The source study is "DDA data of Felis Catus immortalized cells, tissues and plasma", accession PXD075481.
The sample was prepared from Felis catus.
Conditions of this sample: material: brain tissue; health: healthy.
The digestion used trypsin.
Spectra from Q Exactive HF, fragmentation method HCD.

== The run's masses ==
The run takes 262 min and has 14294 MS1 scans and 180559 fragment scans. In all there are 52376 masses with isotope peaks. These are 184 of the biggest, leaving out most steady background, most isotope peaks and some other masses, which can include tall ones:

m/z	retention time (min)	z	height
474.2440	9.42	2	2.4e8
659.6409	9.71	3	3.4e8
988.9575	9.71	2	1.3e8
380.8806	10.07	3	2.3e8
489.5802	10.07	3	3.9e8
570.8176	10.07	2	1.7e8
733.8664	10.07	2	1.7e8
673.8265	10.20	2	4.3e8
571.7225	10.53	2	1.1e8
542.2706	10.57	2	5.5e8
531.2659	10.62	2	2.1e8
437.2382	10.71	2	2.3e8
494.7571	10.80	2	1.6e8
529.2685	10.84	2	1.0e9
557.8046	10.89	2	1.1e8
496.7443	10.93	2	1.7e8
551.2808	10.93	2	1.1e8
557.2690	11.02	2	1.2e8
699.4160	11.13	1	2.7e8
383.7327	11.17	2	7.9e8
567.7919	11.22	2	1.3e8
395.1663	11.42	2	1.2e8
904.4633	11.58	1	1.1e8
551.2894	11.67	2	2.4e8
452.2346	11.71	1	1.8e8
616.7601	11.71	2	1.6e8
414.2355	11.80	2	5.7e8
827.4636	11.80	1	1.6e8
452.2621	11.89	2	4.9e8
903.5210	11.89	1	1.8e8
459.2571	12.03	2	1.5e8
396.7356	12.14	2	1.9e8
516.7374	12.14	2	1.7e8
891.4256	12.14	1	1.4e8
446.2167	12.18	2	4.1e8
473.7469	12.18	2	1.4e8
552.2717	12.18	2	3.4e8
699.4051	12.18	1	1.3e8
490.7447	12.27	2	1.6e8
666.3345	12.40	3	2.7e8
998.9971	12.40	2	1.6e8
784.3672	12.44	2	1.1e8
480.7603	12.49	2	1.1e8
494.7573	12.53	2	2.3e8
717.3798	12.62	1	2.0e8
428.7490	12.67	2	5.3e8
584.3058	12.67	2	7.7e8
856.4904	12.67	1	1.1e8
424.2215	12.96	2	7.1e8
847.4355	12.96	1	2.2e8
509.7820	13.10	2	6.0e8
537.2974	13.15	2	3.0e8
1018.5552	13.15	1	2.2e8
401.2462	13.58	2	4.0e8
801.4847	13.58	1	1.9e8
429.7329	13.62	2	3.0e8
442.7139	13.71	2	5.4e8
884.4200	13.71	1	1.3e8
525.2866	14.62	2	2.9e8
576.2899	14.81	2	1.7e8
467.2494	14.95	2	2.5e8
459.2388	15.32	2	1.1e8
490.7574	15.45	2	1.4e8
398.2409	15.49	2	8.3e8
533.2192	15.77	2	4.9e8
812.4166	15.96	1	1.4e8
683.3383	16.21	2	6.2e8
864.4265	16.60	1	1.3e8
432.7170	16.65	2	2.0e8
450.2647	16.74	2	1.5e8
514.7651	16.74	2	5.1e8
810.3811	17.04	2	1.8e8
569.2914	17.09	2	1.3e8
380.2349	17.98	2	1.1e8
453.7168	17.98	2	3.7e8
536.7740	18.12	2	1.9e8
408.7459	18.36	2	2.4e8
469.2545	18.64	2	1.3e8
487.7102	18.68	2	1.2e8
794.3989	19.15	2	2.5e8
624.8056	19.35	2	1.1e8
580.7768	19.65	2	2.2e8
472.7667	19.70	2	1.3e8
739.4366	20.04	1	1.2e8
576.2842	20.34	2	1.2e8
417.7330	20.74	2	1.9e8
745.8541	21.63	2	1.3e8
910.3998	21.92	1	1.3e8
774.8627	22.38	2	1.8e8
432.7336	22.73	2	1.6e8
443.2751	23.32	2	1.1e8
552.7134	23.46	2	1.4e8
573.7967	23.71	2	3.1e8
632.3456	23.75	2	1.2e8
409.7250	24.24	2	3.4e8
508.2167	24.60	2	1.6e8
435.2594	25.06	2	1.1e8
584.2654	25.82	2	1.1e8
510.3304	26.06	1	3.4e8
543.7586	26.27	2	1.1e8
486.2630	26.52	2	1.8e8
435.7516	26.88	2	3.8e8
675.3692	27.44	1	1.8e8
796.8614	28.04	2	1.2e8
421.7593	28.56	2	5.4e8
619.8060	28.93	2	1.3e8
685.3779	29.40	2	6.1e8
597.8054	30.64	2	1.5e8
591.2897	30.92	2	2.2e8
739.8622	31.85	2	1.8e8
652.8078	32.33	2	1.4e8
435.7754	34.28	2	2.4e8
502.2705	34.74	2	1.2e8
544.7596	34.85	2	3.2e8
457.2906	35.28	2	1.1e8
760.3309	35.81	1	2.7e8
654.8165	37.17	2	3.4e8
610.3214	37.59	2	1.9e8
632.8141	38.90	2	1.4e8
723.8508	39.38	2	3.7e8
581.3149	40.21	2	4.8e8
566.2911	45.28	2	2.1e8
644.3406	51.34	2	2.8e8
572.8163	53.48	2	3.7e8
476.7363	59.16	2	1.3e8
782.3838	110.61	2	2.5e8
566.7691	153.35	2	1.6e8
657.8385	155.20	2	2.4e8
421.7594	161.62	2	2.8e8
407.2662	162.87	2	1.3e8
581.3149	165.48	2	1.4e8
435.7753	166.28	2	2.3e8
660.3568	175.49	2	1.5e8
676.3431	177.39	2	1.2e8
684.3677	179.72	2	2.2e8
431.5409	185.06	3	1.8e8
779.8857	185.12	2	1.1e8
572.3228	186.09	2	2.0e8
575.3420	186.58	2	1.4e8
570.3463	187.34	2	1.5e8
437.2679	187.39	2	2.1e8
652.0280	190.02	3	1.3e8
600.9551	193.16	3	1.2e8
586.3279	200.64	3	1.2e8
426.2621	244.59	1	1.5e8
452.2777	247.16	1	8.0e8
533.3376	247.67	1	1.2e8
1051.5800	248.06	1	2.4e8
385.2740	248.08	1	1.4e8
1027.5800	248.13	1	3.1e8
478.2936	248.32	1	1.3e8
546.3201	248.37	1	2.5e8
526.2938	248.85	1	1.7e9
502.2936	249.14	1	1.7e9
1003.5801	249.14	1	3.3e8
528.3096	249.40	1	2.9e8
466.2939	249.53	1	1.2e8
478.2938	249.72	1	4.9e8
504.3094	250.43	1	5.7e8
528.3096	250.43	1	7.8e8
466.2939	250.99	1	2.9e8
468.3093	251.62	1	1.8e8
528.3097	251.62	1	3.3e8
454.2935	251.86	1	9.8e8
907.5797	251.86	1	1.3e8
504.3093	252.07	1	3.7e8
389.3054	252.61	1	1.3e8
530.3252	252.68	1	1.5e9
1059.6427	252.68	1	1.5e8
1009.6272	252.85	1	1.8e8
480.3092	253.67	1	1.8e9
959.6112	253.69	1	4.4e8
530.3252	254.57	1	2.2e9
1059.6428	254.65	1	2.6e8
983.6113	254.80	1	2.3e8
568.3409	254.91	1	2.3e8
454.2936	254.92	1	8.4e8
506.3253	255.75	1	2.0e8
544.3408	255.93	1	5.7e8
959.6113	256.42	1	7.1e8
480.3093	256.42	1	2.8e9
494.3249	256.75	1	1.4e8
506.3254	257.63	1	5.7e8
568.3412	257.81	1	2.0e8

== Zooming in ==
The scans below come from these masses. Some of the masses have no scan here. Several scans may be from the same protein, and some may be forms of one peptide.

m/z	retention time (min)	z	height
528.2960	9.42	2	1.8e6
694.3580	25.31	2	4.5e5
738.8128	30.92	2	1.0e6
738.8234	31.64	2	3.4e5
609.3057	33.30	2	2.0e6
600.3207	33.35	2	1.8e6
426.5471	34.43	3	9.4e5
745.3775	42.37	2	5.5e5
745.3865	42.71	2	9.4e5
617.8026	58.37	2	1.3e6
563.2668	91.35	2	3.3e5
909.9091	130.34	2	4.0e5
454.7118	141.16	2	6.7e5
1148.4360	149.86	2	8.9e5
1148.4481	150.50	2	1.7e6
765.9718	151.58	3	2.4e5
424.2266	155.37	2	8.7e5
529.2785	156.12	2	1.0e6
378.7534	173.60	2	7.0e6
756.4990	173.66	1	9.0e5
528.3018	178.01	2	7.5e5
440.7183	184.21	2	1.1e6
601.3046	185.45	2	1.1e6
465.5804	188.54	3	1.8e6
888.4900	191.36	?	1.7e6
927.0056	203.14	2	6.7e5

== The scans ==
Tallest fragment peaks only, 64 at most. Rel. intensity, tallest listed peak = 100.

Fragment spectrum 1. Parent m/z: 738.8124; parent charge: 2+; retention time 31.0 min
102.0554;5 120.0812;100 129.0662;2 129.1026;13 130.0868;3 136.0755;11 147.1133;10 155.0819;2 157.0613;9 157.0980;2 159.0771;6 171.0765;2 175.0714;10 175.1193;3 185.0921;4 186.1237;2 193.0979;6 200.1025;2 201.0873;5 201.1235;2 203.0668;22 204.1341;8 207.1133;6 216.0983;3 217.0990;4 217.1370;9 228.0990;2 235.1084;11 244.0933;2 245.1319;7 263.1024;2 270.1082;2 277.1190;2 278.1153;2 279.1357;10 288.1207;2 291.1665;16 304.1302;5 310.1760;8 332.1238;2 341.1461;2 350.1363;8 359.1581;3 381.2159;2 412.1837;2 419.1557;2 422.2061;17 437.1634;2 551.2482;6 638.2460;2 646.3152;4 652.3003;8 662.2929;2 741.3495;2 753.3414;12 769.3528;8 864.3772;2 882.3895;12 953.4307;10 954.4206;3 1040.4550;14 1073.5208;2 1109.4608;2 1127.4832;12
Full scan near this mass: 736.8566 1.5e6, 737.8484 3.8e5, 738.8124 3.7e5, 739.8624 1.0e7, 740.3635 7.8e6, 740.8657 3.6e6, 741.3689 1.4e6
Candidate sequences:
1) SDFSSAETTEMSGK, 99%
Peak assignments: y1 = 147.1133, y2 = 204.1341, y3 = 291.1665, y4 = 422.2061, y5 = 551.2482, y6 = 652.3003, y7 = 753.3414, y8 = 882.3895, y9 = 953.4307, y10 = 1040.4550, y11 = 1127.4832, b2 = 203.0668, b3 = 350.1363, b4 = 437.1634, y1-H2O = 129.1026, y1-NH3 = 130.0868, y2-H2O = 186.1237, y8-H2O = 864.3772, y11-H2O = 1109.4608, b3-H2O = 332.1238, b4-H2O = 419.1557, a2 = 175.0714, int(SA) = 159.0771, int(AE) = 201.0873, int(FS-CO) = 207.1133, int(FS-H2O) = 217.0990, int(FS) = 235.1084, int(DF) = 263.1024, int(SAE-H2O) = 270.1082, int(SAE) = 288.1207, imm(E) = 102.0554, imm(F) = 120.0812

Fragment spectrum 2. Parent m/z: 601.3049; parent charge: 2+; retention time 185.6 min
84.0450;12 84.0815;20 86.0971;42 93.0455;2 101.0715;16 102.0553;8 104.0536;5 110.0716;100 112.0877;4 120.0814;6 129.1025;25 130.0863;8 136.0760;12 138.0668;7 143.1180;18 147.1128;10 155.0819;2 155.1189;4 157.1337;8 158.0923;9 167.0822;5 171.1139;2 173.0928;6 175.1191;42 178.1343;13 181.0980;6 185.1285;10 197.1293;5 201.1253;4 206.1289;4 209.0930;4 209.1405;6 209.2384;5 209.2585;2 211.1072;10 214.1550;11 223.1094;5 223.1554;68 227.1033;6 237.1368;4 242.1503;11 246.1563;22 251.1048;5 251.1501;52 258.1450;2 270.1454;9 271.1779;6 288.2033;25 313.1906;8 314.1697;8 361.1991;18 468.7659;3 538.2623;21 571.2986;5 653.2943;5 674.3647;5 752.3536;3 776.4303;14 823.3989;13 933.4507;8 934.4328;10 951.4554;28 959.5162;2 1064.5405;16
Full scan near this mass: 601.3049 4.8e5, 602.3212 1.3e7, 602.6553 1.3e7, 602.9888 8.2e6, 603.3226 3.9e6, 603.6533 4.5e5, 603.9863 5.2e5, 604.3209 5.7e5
Candidate sequences:
1) HLQAVDYEAR, 99%
Peak assignments: y1 = 175.1191, y2 = 246.1563, y4 = 538.2623, y5 = 653.2943, y6 = 752.3536, y7 = 823.3989, y8 = 951.4554, y9 = 1064.5405, b2 = 251.1501, y1-NH3 = 158.0923, y8-H2O = 933.4507, y8-NH3 = 934.4328, b3-H2O = 361.1991, a2 = 223.1554, int(AV-CO) = 143.1180, int(AV) = 171.1139, int(LQ-CO) = 214.1550, int(LQ) = 242.1503, imm(E-H2O) = 84.0450, imm(L/I) = 86.0971, imm(Q) = 101.0715, imm(E) = 102.0553, imm(H) = 110.0716, imm(R-NH3) = 112.0877, imm(Y) = 136.0760

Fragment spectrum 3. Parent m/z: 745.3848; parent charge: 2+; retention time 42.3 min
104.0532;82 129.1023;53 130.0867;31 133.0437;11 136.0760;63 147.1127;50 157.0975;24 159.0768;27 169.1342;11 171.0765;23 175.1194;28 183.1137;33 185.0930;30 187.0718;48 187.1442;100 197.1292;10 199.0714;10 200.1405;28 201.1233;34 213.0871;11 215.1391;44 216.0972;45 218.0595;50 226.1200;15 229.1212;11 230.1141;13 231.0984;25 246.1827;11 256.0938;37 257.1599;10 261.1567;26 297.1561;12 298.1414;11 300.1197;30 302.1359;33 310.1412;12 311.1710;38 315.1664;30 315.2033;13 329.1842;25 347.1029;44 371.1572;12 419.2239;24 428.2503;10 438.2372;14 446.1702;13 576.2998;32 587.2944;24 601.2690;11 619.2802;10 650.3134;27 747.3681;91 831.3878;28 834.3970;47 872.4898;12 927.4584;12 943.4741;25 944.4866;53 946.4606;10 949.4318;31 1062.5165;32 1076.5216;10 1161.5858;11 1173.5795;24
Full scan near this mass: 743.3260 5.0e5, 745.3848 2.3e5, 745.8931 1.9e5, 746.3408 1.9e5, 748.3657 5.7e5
Candidate sequences:
1) ISQVLDSPPDYQK, 99%
Peak assignments: y1 = 147.1127, y3 = 438.2372, y5 = 650.3134, y6 = 747.3681, y7 = 834.3970, y8 = 949.4318, y9 = 1062.5165, y10 = 1161.5858, b2 = 201.1233, b3 = 329.1842, b4 = 428.2503, y1-H2O = 129.1023, y1-NH3 = 130.0867, y2-H2O = 257.1599, b2-H2O = 183.1137, b3-H2O = 311.1710, int(SQV-H2O) = 297.1561, int(DSP) = 300.1197, int(PPD) = 310.1412, int(SQV) = 315.1664, imm(Y) = 136.0760

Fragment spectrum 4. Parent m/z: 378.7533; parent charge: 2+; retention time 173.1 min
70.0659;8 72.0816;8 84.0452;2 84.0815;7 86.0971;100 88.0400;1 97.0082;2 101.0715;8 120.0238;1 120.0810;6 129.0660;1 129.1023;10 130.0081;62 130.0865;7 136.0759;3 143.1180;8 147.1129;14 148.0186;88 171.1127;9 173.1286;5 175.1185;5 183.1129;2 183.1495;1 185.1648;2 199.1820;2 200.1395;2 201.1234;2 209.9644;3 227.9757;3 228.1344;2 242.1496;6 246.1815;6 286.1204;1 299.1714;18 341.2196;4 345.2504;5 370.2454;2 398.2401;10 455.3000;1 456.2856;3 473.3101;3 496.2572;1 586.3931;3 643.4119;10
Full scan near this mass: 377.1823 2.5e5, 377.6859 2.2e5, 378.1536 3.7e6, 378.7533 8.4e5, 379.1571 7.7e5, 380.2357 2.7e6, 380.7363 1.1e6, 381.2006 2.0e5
Candidate sequences:
1) LGLQVVK, 99%
Peak assignments: y1 = 147.1129, y2 = 246.1815, y3 = 345.2504, y4 = 473.3101, y5 = 586.3931, y6 = 643.4119, b2 = 171.1127, y1-H2O = 129.1023, y1-NH3 = 130.0865, y4-H2O = 455.3000, y4-NH3 = 456.2856, a2 = 143.1180, int(GLQ) = 299.1714, int(LQV) = 341.2196, int(GLQV) = 398.2401, imm(V) = 72.0816, imm(Q-NH3) = 84.0452, imm(K-NH3) = 84.0815, imm(L/I) = 86.0971, imm(Q) = 101.0715

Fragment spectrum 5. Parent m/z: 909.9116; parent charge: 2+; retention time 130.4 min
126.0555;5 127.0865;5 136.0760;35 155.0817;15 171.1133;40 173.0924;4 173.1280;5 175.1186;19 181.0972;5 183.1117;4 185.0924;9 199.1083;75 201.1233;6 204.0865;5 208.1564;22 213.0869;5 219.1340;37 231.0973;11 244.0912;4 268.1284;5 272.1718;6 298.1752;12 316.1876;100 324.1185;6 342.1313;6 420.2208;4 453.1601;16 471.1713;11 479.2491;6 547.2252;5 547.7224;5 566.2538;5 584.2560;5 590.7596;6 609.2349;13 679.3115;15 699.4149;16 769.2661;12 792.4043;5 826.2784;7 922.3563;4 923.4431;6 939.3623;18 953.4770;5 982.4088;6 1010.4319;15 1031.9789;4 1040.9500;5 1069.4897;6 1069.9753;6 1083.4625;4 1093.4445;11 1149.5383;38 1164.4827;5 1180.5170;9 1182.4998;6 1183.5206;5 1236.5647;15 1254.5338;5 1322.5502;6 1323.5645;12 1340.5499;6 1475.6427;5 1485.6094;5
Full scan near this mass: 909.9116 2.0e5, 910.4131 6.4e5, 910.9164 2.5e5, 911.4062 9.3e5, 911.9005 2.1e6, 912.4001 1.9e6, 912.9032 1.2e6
Candidate sequences:
1) DQNNHC[+57.0215]GIATAASYPTV, 99%
Peak assignments: y2 = 219.1340, y3 = 316.1876, y4 = 479.2491, b2 = 244.0912, b5 = 609.2349, b6 = 769.2661, b7 = 826.2784, b8 = 939.3623, b11 = 1182.4998, b13 = 1340.5499, y2-H2O = 201.1233, y3-H2O = 298.1752, b8-NH3 = 922.3563, b10-H2O = 1093.4445, b10-H2O++ = 547.2252, b10-NH3++ = 547.7224, b11-H2O = 1164.4827, b13-H2O = 1322.5502, b13-NH3 = 1323.5645, b14-H2O = 1485.6094, int(AT-H2O) = 155.0817, int(GI) = 171.1133, int(AT) = 173.0924, int(PT-H2O) = 181.0972, int(PT) = 199.1083, imm(Y) = 136.0760

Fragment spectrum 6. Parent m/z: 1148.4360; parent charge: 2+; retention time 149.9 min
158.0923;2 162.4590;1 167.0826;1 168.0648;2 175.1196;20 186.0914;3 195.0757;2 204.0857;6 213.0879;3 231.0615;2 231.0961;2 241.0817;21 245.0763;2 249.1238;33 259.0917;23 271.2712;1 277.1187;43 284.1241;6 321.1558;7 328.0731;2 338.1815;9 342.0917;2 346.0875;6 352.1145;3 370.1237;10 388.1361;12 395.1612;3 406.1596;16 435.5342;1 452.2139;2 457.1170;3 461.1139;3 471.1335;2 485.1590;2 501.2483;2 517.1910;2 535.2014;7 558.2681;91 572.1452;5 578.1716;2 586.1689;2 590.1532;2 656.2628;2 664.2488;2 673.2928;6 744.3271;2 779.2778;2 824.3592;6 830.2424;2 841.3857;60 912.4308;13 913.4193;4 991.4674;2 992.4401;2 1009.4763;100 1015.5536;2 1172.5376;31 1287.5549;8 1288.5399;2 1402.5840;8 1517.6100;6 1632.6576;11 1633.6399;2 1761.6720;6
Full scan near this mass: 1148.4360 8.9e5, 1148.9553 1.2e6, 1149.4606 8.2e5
Candidate sequences:
1) FEEEEDDDDYPAPADGYYR, 99%
Peak assignments: y1 = 175.1196, y2 = 338.1815, y3 = 501.2483, y4 = 558.2681, y5 = 673.2928, y6 = 744.3271, y7 = 841.3857, y8 = 912.4308, y9 = 1009.4763, y10 = 1172.5376, y11 = 1287.5549, y12 = 1402.5840, y13 = 1517.6100, y14 = 1632.6576, y15 = 1761.6720, b2 = 277.1187, b3 = 406.1596, b4 = 535.2014, b5 = 664.2488, b6 = 779.2778, y1-NH3 = 158.0923, y2-NH3 = 321.1558, y5-NH3 = 656.2628, y7-NH3 = 824.3592, y9-H2O = 991.4674, y9-NH3 = 992.4401, b4-H2O = 517.1910, a2 = 249.1238, int(DD) = 231.0615, int(EE-CO) = 231.0961, int(EE-H2O) = 241.0817, int(ED) = 245.0763, int(EE) = 259.0917, int(PAD) = 284.1241, int(DDD) = 346.0875, int(EEE-H2O) = 370.1237, int(EEE) = 388.1361, int(PAPAD) = 452.2139, int(DDDD) = 461.1139

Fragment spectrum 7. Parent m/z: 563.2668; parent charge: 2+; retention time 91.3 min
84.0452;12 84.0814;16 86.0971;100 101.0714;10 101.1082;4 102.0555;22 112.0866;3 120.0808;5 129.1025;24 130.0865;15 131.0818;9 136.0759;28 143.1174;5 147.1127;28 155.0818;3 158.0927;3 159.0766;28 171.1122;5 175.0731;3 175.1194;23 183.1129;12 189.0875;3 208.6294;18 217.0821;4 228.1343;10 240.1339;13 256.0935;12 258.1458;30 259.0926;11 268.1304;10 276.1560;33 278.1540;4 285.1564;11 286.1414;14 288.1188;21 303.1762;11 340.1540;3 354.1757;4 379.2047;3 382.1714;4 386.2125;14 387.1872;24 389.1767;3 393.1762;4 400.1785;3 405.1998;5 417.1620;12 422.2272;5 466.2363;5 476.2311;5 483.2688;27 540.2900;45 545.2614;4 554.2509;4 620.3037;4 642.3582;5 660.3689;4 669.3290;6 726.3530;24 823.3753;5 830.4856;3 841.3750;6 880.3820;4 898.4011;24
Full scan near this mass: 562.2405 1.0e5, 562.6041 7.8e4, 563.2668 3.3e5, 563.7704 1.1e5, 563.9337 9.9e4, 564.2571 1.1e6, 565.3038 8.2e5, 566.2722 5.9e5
Candidate sequences:
1) GGLGDGEGPPGGR, 99%
Peak assignments: y1 = 175.1194, y4 = 386.2125, y5 = 483.2688, y6 = 540.2900, y7 = 669.3290, y8 = 726.3530, y9 = 841.3750, y10 = 898.4011, b3 = 228.1343, b4 = 285.1564, b5 = 400.1785, y1-NH3 = 158.0927, y5-NH3 = 466.2363, y9-H2O = 823.3753, y10-H2O = 880.3820, b5-H2O = 382.1714, int(LGD) = 286.1414, imm(E-H2O) = 84.0452, imm(L/I) = 86.0971, imm(E) = 102.0555, imm(R-NH3) = 112.0866

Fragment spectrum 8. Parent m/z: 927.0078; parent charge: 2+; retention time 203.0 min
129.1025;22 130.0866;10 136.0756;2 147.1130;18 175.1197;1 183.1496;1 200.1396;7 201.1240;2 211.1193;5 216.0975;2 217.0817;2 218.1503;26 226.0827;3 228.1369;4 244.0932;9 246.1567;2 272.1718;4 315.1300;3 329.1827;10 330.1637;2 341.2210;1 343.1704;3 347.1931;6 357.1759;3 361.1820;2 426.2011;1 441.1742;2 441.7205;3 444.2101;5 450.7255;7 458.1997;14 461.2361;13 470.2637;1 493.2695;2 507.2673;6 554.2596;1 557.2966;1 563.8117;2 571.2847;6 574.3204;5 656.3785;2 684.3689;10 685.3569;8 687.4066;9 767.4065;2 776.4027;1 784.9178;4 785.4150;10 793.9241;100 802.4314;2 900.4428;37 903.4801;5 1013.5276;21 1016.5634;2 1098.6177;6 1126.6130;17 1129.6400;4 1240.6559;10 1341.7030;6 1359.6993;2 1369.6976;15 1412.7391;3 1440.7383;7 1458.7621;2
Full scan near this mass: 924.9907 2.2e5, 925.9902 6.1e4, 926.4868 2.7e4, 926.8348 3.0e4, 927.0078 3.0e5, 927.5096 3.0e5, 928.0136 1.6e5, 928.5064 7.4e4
Candidate sequences: unidentified

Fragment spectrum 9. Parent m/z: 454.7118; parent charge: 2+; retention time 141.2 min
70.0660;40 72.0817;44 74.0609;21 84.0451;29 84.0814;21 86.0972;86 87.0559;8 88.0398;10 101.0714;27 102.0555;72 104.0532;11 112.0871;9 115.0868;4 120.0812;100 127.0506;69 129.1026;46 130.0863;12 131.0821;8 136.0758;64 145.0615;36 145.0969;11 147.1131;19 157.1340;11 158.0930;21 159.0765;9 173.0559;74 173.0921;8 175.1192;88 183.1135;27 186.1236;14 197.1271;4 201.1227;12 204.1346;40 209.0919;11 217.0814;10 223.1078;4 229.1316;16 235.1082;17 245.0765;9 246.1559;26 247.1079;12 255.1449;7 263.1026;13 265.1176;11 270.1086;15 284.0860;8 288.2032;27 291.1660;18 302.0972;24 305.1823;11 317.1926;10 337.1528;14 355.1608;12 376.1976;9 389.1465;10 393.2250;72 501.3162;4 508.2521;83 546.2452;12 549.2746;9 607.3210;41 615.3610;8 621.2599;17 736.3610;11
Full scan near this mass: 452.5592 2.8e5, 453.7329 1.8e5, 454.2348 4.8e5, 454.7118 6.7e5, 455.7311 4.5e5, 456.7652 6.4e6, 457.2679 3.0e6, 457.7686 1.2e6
Candidate sequences:
1) GDEVDFAR, 99%
Peak assignments: y1 = 175.1192, y2 = 246.1559, y3 = 393.2250, y4 = 508.2521, y5 = 607.3210, y6 = 736.3610, b2 = 173.0559, b3 = 302.0972, y1-NH3 = 158.0930, y2-NH3 = 229.1316, y3-NH3 = 376.1976, b3-H2O = 284.0860, a2 = 145.0615, int(DE-CO) = 217.0814, int(DF-CO) = 235.1082, int(DE) = 245.0765, int(DF) = 263.1026, imm(V) = 72.0817, imm(E-H2O) = 84.0451, imm(D) = 88.0398, imm(E) = 102.0555, imm(R-NH3) = 112.0871, imm(F) = 120.0812

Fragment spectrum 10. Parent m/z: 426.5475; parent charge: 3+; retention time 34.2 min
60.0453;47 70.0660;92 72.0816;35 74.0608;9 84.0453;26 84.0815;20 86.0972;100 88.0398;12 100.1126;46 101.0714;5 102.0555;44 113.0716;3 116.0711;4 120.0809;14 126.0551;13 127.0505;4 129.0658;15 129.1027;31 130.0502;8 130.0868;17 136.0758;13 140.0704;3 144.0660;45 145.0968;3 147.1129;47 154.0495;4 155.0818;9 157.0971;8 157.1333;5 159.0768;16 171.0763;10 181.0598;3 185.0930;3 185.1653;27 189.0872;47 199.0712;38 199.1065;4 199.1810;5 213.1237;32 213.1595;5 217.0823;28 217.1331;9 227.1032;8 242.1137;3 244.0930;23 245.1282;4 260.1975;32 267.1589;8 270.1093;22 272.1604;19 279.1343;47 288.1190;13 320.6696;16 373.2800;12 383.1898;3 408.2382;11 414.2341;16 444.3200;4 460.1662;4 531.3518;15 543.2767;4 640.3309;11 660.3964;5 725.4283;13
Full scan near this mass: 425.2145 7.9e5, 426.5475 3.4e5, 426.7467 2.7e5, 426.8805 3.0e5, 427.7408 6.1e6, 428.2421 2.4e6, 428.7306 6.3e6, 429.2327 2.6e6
Candidate sequences:
1) DTAGDASESALLK, 99%
Peak assignments: y1 = 147.1129, y1++ = 74.0608, y2 = 260.1975, y3 = 373.2800, y4 = 444.3200, y5 = 531.3518, y6 = 660.3964, b2 = 217.0823, b3 = 288.1190, b5 = 460.1662, y1-H2O = 129.1027, y1-NH3 = 130.0868, b2-H2O = 199.0712, b3-H2O = 270.1093, a1 = 88.0398, a2 = 189.0872, int(AGD) = 244.0930, int(SAL) = 272.1604, imm(S) = 60.0453, imm(E-H2O) = 84.0453, imm(K-NH3) = 84.0815, imm(L/I) = 86.0972, imm(E) = 102.0555

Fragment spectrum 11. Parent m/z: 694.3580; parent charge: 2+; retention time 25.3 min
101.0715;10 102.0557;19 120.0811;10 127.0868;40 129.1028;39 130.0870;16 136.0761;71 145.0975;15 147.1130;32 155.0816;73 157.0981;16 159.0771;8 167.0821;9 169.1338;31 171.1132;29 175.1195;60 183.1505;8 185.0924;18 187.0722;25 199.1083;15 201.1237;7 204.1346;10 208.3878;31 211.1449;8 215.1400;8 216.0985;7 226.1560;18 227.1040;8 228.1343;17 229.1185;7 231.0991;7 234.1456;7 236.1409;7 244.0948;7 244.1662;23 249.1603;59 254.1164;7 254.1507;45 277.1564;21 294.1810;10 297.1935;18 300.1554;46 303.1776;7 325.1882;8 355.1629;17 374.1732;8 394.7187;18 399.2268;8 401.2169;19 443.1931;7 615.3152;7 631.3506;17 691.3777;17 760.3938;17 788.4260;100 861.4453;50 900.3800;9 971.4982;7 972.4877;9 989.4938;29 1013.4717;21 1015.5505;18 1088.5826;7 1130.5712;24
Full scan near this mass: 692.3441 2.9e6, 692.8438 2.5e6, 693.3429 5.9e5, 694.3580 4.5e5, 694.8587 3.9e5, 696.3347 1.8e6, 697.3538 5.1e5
Candidate sequences:
1) LGEVQTESAGIQR, 99%
Peak assignments: y1 = 175.1195, y2 = 303.1776, y6 = 631.3506, y7 = 760.3938, y8 = 861.4453, y9 = 989.4938, y10 = 1088.5826, b2 = 171.1132, b3 = 300.1554, b4 = 399.2268, y9-H2O = 971.4982, y9-NH3 = 972.4877, int(SAG) = 216.0985, imm(Q) = 101.0715, imm(E) = 102.0557

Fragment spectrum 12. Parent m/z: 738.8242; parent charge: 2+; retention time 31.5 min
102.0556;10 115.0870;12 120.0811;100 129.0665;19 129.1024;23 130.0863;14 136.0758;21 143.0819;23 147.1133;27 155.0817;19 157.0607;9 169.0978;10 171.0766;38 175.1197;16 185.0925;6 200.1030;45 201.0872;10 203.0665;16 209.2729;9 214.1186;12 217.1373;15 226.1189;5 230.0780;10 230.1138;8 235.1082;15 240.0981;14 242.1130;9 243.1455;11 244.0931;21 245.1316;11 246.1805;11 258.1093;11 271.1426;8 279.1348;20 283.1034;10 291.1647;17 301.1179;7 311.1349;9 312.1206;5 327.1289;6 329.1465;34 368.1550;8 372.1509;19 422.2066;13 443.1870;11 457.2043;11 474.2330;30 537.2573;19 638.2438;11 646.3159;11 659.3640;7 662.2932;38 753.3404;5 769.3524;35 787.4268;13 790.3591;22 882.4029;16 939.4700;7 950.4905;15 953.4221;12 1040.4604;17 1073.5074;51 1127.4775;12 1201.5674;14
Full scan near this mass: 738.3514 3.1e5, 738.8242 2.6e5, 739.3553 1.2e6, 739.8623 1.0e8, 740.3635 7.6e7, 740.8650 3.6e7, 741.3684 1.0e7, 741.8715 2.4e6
Same precursor as scan 1 and at about the same time. Recurring here: that scan's y1, y3, y4, y7, y8, y9, y10 and y11.
Candidate sequences:
1) SDFSSAETTEMSGK, 90%
Peak assignments: y1 = 147.1133, y3 = 291.1647, y4 = 422.2066, y7 = 753.3404, y8 = 882.4029, y9 = 953.4221, y10 = 1040.4604, y11 = 1127.4775, b2 = 203.0665, y1-H2O = 129.1024, y1-NH3 = 130.0863, imm(E) = 102.0556, imm(F) = 120.0811

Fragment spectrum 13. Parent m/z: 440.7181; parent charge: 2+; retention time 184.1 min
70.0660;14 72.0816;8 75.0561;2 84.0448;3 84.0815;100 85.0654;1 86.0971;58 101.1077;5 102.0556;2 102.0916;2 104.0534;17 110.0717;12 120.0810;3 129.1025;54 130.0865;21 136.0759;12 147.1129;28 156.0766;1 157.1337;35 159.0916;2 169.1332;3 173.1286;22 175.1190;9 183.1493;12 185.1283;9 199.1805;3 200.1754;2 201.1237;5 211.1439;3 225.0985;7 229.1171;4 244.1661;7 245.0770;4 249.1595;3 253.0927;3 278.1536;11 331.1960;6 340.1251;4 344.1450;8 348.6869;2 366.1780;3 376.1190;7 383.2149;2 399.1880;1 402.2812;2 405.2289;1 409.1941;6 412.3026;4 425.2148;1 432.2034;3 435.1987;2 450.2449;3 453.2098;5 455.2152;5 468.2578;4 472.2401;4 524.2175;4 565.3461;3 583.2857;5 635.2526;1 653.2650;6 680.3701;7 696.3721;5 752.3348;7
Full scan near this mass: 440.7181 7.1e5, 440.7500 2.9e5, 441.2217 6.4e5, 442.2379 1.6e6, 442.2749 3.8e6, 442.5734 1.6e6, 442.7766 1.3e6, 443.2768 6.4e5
Candidate sequences:
1) KVEDMMK, 55%
2) KEVDMMK, 20%
Two adjacent residues could be the other way round.
Peak assignments under the best match: y1 = 147.1129, y2 = 278.1536, y3 = 409.1941, y4 = 524.2175, y5 = 653.2650, y6 = 752.3348, b4 = 472.2401, y1-H2O = 129.1025, y1-NH3 = 130.0865, y5-H2O = 635.2526, b2-NH3 = 211.1439, b4-NH3 = 455.2152, a1 = 101.1077, a2 = 200.1754, p-NH3++ = 432.2034, int(VED) = 344.1450, int(EDM) = 376.1190, imm(V) = 72.0816, imm(E-H2O) = 84.0448, imm(K-NH3) = 84.0815, imm(E) = 102.0556, imm(M) = 104.0534
Another precursor seems to contribute: ALIDHSPK/2 at m/z 440.75, with b2 = 185.1283, y2 = 244.1661, y3 = 331.1960, y4 = 468.2578, y5 = 583.2857, y6 = 696.3721

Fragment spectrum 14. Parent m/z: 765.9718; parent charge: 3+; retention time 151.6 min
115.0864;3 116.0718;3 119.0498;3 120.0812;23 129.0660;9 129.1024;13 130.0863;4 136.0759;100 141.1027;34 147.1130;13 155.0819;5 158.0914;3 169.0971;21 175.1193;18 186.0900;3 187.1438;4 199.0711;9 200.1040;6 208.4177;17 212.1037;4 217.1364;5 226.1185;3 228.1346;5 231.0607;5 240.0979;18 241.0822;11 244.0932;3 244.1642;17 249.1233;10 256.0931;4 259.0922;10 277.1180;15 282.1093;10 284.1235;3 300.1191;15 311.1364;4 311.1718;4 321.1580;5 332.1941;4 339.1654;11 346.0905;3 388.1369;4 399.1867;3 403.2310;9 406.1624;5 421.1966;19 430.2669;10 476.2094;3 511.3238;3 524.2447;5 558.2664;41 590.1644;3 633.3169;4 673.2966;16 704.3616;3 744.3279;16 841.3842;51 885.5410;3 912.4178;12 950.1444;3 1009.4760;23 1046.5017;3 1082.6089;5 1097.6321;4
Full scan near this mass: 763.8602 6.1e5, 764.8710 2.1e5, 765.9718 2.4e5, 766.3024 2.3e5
The same neutral mass as scan 6, at another charge, but 2 min later. The peaks in common include that scan's b3, y1, y4, y5, y6, y7, y8 and y9.
Candidate sequences:
1) FEEEEDDDDYPAPADGYYR, 99%
Peak assignments: y1 = 175.1193, y4 = 558.2664, y5 = 673.2966, y6 = 744.3279, y7 = 841.3842, y7++ = 421.1966, y8 = 912.4178, y9 = 1009.4760, b2 = 277.1180, b3 = 406.1624, y1-NH3 = 158.0914, y2-NH3 = 321.1580, a2 = 249.1233, int(PA-CO) = 141.1027, int(PA) = 169.0971, int(DD) = 231.0607, int(EE-H2O) = 241.0822, int(ADG) = 244.0932, int(EE) = 259.0922, int(PAD) = 284.1235, int(DDD) = 346.0905, int(EEE) = 388.1369, imm(F) = 120.0812, imm(Y) = 136.0759

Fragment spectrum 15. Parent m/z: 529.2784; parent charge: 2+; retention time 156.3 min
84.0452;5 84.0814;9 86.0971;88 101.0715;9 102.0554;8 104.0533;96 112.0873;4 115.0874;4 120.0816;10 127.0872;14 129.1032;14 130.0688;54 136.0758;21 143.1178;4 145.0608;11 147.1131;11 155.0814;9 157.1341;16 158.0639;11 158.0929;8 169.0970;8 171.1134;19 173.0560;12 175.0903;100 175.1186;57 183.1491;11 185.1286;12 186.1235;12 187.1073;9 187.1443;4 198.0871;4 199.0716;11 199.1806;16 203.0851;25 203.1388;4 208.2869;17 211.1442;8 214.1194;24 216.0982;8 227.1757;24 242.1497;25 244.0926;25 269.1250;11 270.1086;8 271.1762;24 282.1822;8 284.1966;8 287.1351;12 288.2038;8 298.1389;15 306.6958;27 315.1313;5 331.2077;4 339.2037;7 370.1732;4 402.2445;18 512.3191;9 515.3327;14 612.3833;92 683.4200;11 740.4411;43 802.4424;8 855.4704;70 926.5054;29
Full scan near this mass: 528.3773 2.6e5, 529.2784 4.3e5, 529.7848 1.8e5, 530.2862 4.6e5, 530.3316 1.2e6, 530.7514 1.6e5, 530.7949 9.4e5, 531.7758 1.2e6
Candidate sequences:
1) MADGAPLAGVR, 99%
Peak assignments: y1 = 175.1186, y3 = 331.2077, y4 = 402.2445, y5 = 515.3327, y6 = 612.3833, y6++ = 306.6958, y7 = 683.4200, y8 = 740.4411, y9 = 855.4704, y10 = 926.5054, b2 = 203.0851, y1-NH3 = 158.0929, a2 = 175.0903, int(DG-CO) = 145.0608, int(LA-CO) = 157.1341, int(AP) = 169.0970, int(DG) = 173.0560, int(PL-CO) = 183.1491, int(LA) = 185.1286, int(PL) = 211.1442, int(LAG) = 242.1497, int(ADG) = 244.0926, int(APL) = 282.1822, int(ADGA) = 315.1313, int(GAPL) = 339.2037, imm(L/I) = 86.0971, imm(M) = 104.0533, imm(R-NH3) = 112.0873

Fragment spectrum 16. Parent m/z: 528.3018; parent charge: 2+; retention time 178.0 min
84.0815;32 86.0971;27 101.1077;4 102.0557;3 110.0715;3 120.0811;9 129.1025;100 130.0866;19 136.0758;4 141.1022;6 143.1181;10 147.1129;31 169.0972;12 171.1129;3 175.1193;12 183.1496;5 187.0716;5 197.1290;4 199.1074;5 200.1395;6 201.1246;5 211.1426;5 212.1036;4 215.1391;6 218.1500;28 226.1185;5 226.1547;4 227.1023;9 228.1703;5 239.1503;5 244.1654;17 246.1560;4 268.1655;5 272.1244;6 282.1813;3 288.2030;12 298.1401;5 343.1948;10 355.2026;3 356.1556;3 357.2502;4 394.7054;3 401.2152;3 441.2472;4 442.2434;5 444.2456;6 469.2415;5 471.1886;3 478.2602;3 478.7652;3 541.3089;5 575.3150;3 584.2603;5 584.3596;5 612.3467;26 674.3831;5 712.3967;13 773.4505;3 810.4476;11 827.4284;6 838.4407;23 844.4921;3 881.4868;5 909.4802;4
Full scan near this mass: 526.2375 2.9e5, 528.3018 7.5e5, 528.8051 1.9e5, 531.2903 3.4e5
Candidate sequences:
1) VRGEVAPEAK, 99%
Peak assignments: y1 = 147.1129, y2 = 218.1500, y4 = 444.2456, y9++ = 478.7652, b4 = 442.2434, b5 = 541.3089, b6 = 612.3467, b7++ = 355.2026, b8 = 838.4407, b9 = 909.4802, y1-H2O = 129.1025, y1-NH3 = 130.0866, y2-H2O = 200.1395, y2-NH3 = 201.1246, b2-NH3 = 239.1503, a8 = 810.4476, a9 = 881.4868, int(VAP) = 268.1655, int(APE) = 298.1401, imm(K-NH3) = 84.0815, imm(K) = 101.1077, imm(E) = 102.0557

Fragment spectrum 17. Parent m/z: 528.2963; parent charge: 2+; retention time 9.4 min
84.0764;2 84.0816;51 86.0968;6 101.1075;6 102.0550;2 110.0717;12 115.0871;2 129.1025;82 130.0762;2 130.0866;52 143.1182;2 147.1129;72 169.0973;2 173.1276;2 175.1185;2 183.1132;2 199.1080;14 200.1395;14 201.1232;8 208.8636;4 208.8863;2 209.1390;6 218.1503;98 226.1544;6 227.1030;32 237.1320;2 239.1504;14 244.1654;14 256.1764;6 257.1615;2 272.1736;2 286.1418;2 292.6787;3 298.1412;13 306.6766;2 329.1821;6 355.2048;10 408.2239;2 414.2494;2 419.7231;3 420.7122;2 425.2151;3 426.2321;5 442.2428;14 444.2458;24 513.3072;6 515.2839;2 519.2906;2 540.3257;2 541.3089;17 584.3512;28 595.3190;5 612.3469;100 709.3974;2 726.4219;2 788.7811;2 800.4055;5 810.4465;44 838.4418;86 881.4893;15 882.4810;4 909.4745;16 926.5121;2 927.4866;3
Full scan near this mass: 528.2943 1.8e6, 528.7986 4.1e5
The same precursor as scan 16, but 169 min earlier. The peaks in common include that scan's b5, b6, b7++, b8, b9, y1, y2 and y4.
Candidate sequences:
1) VRGEVAPEAK, 99%
Peak assignments: y1 = 147.1129, y2 = 218.1503, y4 = 444.2458, y5 = 515.2839, y8 = 800.4055, b2 = 256.1764, b4 = 442.2428, b5 = 541.3089, b6 = 612.3469, b6++ = 306.6766, b7 = 709.3974, b7++ = 355.2048, b8 = 838.4418, b8++ = 419.7231, b9 = 909.4745, y1-H2O = 129.1025, y1-NH3 = 130.0866, y2-H2O = 200.1395, y2-NH3 = 201.1232, y3-H2O = 329.1821, y4-H2O = 426.2321, b2-NH3 = 239.1504, b4-NH3 = 425.2151, b6-NH3 = 595.3190, a4 = 414.2494, a6 = 584.3512, a8 = 810.4465, a9 = 881.4893, p-H2O++ = 519.2906, int(AP) = 169.0973, int(PE-CO) = 199.1080, int(PE) = 227.1030, int(GEV) = 286.1418, int(APE) = 298.1412, imm(K-NH3) = 84.0816, imm(K) = 101.1075, imm(E) = 102.0550

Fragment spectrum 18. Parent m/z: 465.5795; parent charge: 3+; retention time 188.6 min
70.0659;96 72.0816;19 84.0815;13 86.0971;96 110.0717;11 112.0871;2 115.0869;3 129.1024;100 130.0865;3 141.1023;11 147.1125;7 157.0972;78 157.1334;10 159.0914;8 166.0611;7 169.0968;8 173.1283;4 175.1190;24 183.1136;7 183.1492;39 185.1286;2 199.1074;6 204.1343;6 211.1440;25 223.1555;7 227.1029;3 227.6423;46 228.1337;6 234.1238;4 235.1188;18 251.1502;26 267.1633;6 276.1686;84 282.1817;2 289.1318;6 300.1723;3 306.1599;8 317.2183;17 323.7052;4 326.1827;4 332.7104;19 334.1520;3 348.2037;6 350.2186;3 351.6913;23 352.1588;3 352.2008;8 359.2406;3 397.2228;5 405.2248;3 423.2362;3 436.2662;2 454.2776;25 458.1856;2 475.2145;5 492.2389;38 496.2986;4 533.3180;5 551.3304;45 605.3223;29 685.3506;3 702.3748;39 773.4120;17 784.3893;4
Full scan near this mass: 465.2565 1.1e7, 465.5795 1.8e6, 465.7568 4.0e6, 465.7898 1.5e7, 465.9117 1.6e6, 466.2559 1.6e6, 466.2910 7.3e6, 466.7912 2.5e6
Candidate sequences:
1) ALPESLC[+57.0215]QHALR, 99%
Peak assignments: y1 = 175.1190, y3 = 359.2406, y4 = 496.2986, y6 = 784.3893, b2 = 185.1286, b3 = 282.1817, a2 = 157.1334, imm(P) = 70.0659, imm(L/I) = 86.0971, imm(H) = 110.0717, imm(R-NH3) = 112.0871

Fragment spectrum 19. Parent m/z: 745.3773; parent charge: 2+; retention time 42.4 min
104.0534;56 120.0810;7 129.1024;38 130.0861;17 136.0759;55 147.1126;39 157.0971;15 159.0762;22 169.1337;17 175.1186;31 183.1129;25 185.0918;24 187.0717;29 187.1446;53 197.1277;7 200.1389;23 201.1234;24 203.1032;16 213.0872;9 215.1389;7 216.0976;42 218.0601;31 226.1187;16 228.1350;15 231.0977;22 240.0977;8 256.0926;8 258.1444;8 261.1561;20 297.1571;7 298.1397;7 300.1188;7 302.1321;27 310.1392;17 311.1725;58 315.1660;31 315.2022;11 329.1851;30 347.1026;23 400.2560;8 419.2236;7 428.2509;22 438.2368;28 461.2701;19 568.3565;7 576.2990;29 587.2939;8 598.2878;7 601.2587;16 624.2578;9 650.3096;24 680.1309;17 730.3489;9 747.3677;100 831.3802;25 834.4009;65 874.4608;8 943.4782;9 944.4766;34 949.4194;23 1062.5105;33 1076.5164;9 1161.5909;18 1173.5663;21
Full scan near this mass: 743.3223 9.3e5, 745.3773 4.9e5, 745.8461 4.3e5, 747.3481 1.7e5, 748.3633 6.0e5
The same precursor as scan 3 and at about the same time. The peaks in common include scan 3's y1, y3, y5, y6, y7, y8, y9 and y10.
Candidate sequences:
1) ISQVLDSPPDYQK, 99%
Peak assignments: y1 = 147.1126, y3 = 438.2368, y5 = 650.3096, y6 = 747.3677, y7 = 834.4009, y8 = 949.4194, y9 = 1062.5105, y10 = 1161.5909, b2 = 201.1234, b3 = 329.1851, b4 = 428.2509, y1-H2O = 129.1024, y1-NH3 = 130.0861, y2-NH3 = 258.1444, y6-NH3 = 730.3489, b2-H2O = 183.1129, b3-H2O = 311.1725, a4 = 400.2560, int(SQV-H2O) = 297.1571, int(DSP) = 300.1188, int(PPD) = 310.1392, int(SQV) = 315.1660, int(PPDYQ) = 601.2587, imm(Y) = 136.0759

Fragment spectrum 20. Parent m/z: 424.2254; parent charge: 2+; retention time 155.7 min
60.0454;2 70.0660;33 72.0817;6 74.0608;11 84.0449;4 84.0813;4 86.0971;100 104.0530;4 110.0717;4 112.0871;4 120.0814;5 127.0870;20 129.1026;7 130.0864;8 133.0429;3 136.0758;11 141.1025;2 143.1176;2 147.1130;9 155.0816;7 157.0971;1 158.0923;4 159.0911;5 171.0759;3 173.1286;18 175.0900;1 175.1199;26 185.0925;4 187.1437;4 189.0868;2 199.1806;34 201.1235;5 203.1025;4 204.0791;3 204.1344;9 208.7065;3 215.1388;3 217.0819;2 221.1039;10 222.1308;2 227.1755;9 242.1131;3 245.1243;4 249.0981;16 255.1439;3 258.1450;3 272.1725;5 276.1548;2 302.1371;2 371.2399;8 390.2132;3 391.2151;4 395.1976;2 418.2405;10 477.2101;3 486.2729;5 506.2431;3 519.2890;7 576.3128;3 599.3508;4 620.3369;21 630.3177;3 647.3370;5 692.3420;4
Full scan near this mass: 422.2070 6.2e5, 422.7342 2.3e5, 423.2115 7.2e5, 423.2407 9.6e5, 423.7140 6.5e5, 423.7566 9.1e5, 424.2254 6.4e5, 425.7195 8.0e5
Candidate sequences:
1) [-17.0265]-QHLDVPR, 99%
Peak assignments: y1 = 175.1199, y2 = 272.1725, y3 = 371.2399, y4 = 486.2729, y5 = 599.3508, b2 = 249.0981, b4 = 477.2101, y1-NH3 = 158.0923, y2-NH3 = 255.1439, a1 = 84.0449, a2 = 221.1039, imm(P) = 70.0660, imm(V) = 72.0817, imm(L/I) = 86.0971, imm(H) = 110.0717, imm(R-NH3) = 112.0871

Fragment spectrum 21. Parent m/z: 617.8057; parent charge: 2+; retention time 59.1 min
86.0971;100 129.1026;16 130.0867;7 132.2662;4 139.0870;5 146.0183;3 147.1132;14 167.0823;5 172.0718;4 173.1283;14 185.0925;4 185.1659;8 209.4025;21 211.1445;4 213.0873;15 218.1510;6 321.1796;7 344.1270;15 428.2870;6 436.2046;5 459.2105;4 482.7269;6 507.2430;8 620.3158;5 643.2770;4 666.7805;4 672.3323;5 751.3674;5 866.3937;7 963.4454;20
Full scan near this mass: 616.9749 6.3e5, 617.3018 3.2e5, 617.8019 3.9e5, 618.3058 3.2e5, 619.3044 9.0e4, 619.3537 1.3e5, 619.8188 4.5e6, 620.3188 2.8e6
Candidate sequences:
1) GTIPDMIADSSK, 99%
Peak assignments: y1 = 147.1132, y3 = 321.1796, y4 = 436.2046, y5 = 507.2430, y7 = 751.3674, y8 = 866.3937, y9 = 963.4454, y1-H2O = 129.1026, y1-NH3 = 130.0867, int(PD-CO) = 185.0925, int(IP) = 211.1445, int(PD) = 213.0873, int(PDM) = 344.1270, int(PDMIAD) = 643.2770, imm(L/I) = 86.0971

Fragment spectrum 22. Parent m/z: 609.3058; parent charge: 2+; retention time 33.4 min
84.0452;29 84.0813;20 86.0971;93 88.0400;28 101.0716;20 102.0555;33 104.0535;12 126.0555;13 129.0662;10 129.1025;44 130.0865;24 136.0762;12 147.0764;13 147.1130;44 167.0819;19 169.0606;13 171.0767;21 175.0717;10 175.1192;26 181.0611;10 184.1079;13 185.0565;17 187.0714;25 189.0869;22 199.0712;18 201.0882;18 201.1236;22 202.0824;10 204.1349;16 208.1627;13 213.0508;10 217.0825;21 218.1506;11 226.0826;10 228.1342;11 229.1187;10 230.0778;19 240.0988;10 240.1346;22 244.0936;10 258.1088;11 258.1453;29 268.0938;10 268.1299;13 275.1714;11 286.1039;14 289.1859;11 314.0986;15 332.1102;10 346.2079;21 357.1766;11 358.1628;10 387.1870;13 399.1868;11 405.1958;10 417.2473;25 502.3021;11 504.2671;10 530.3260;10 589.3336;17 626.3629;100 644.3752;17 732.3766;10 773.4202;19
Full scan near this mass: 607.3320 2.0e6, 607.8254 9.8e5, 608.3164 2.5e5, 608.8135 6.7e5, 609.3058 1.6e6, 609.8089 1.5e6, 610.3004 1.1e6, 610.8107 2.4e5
Candidate sequences:
1) EGVAEEVVEEK, 99%
Peak assignments: y1 = 147.1130, y3 = 405.1958, y4 = 504.2671, y6 = 732.3766, b2 = 187.0714, b4 = 357.1766, y1-H2O = 129.1025, y1-NH3 = 130.0865, y3-H2O = 387.1870, b2-H2O = 169.0606, b3-H2O = 268.1299, a1 = 102.0555, a3 = 258.1453, imm(E-H2O) = 84.0452, imm(K-NH3) = 84.0813

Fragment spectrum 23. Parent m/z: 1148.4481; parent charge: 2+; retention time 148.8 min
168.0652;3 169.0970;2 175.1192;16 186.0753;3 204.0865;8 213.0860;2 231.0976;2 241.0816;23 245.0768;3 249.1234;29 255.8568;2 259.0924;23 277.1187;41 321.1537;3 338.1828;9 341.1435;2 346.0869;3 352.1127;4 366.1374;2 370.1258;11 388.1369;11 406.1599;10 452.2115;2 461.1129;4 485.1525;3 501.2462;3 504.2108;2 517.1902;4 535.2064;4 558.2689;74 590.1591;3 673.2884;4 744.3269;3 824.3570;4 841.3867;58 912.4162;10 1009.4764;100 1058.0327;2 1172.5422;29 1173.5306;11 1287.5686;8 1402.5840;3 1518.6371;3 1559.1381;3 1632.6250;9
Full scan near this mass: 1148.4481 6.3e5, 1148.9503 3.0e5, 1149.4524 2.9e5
The same neutral mass as scan 14, at another charge, but 3 min earlier. The peaks in common include scan 14's b3, y1, y4, y5, y6, y7, y8 and y9.
Candidate sequences:
1) FEEEEDDDDYPAPADGYYR, 99%
Peak assignments: y1 = 175.1192, y2 = 338.1828, y3 = 501.2462, y4 = 558.2689, y5 = 673.2884, y6 = 744.3269, y7 = 841.3867, y8 = 912.4162, y9 = 1009.4764, y10 = 1172.5422, y11 = 1287.5686, y12 = 1402.5840, y14 = 1632.6250, b2 = 277.1187, b3 = 406.1599, b4 = 535.2064, y2-NH3 = 321.1537, y7-NH3 = 824.3570, b4-H2O = 517.1902, a2 = 249.1234, int(PA) = 169.0970, int(EE-CO) = 231.0976, int(EE-H2O) = 241.0816, int(ED) = 245.0768, int(EE) = 259.0924, int(PADG) = 341.1435, int(DDD) = 346.0869, int(EEE-H2O) = 370.1258, int(EEE) = 388.1369, int(PAPAD) = 452.2115, int(DDDD) = 461.1129, int(PADGY) = 504.2108

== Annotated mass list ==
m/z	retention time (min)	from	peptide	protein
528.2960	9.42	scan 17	VRGEVAPEAK	LGALS1
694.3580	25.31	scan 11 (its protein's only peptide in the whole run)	LGEVQTESAGIQR	PLEKHA5 (rests on one peptide)
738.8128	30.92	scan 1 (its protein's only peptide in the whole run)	SDFSSAETTEMSGK	DHRS1 (rests on one peptide)
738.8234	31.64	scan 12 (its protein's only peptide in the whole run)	SDFSSAETTEMSGK	DHRS1 (rests on one peptide)
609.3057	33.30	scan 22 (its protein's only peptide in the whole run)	EGVAEEVVEEK	TSPYL4 (rests on one peptide)
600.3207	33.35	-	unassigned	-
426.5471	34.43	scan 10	DTAGDASESALLK	ATP1A2
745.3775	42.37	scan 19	ISQVLDSPPDYQK	LSS
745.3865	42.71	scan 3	ISQVLDSPPDYQK	LSS
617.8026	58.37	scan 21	GTIPDMIADSSK	NAE1
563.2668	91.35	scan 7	GGLGDGEGPPGGR	SV2A
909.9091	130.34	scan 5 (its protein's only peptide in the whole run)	DQNNHC[+57.0215]GIATAASYPTV	Cathepsin L1 (A0ABI7WP54) (rests on one peptide)
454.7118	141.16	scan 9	GDEVDFAR	DDAH1
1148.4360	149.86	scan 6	FEEEEDDDDYPAPADGYYR	SV2A
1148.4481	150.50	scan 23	FEEEEDDDDYPAPADGYYR	SV2A
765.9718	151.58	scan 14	FEEEEDDDDYPAPADGYYR	SV2A
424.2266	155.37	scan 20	[-17.0265]-QHLDVPR	SORBS2
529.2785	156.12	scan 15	MADGAPLAGVR	SV2A
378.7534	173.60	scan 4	LGLQVVK	DDAH1
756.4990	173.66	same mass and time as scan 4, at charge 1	LGLQVVK	DDAH1
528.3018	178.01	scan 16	VRGEVAPEAK	LGALS1
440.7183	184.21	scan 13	KVEDMMK (uncertain)	-
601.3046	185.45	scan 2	HLQAVDYEAR	SV2A
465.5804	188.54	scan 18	ALPESLC[+57.0215]QHALR	DDAH1
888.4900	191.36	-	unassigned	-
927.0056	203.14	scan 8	unassigned	-

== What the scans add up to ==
- Scans 2, 6, 7, 14, 15 and 23: 4 peptides of Synaptic vesicle glycoprotein 2A (SV2A, A0ABI8A9E8). These scans cover residues 49-67, 113-136 and 474-483 of its 742 residues.
- Scans 4, 9 and 18: 3 peptides of Dimethylargininase (DDAH1, A0ABI7YPM5). These scans cover residues 20-31, 35-42 and 58-64 of its 374 residues.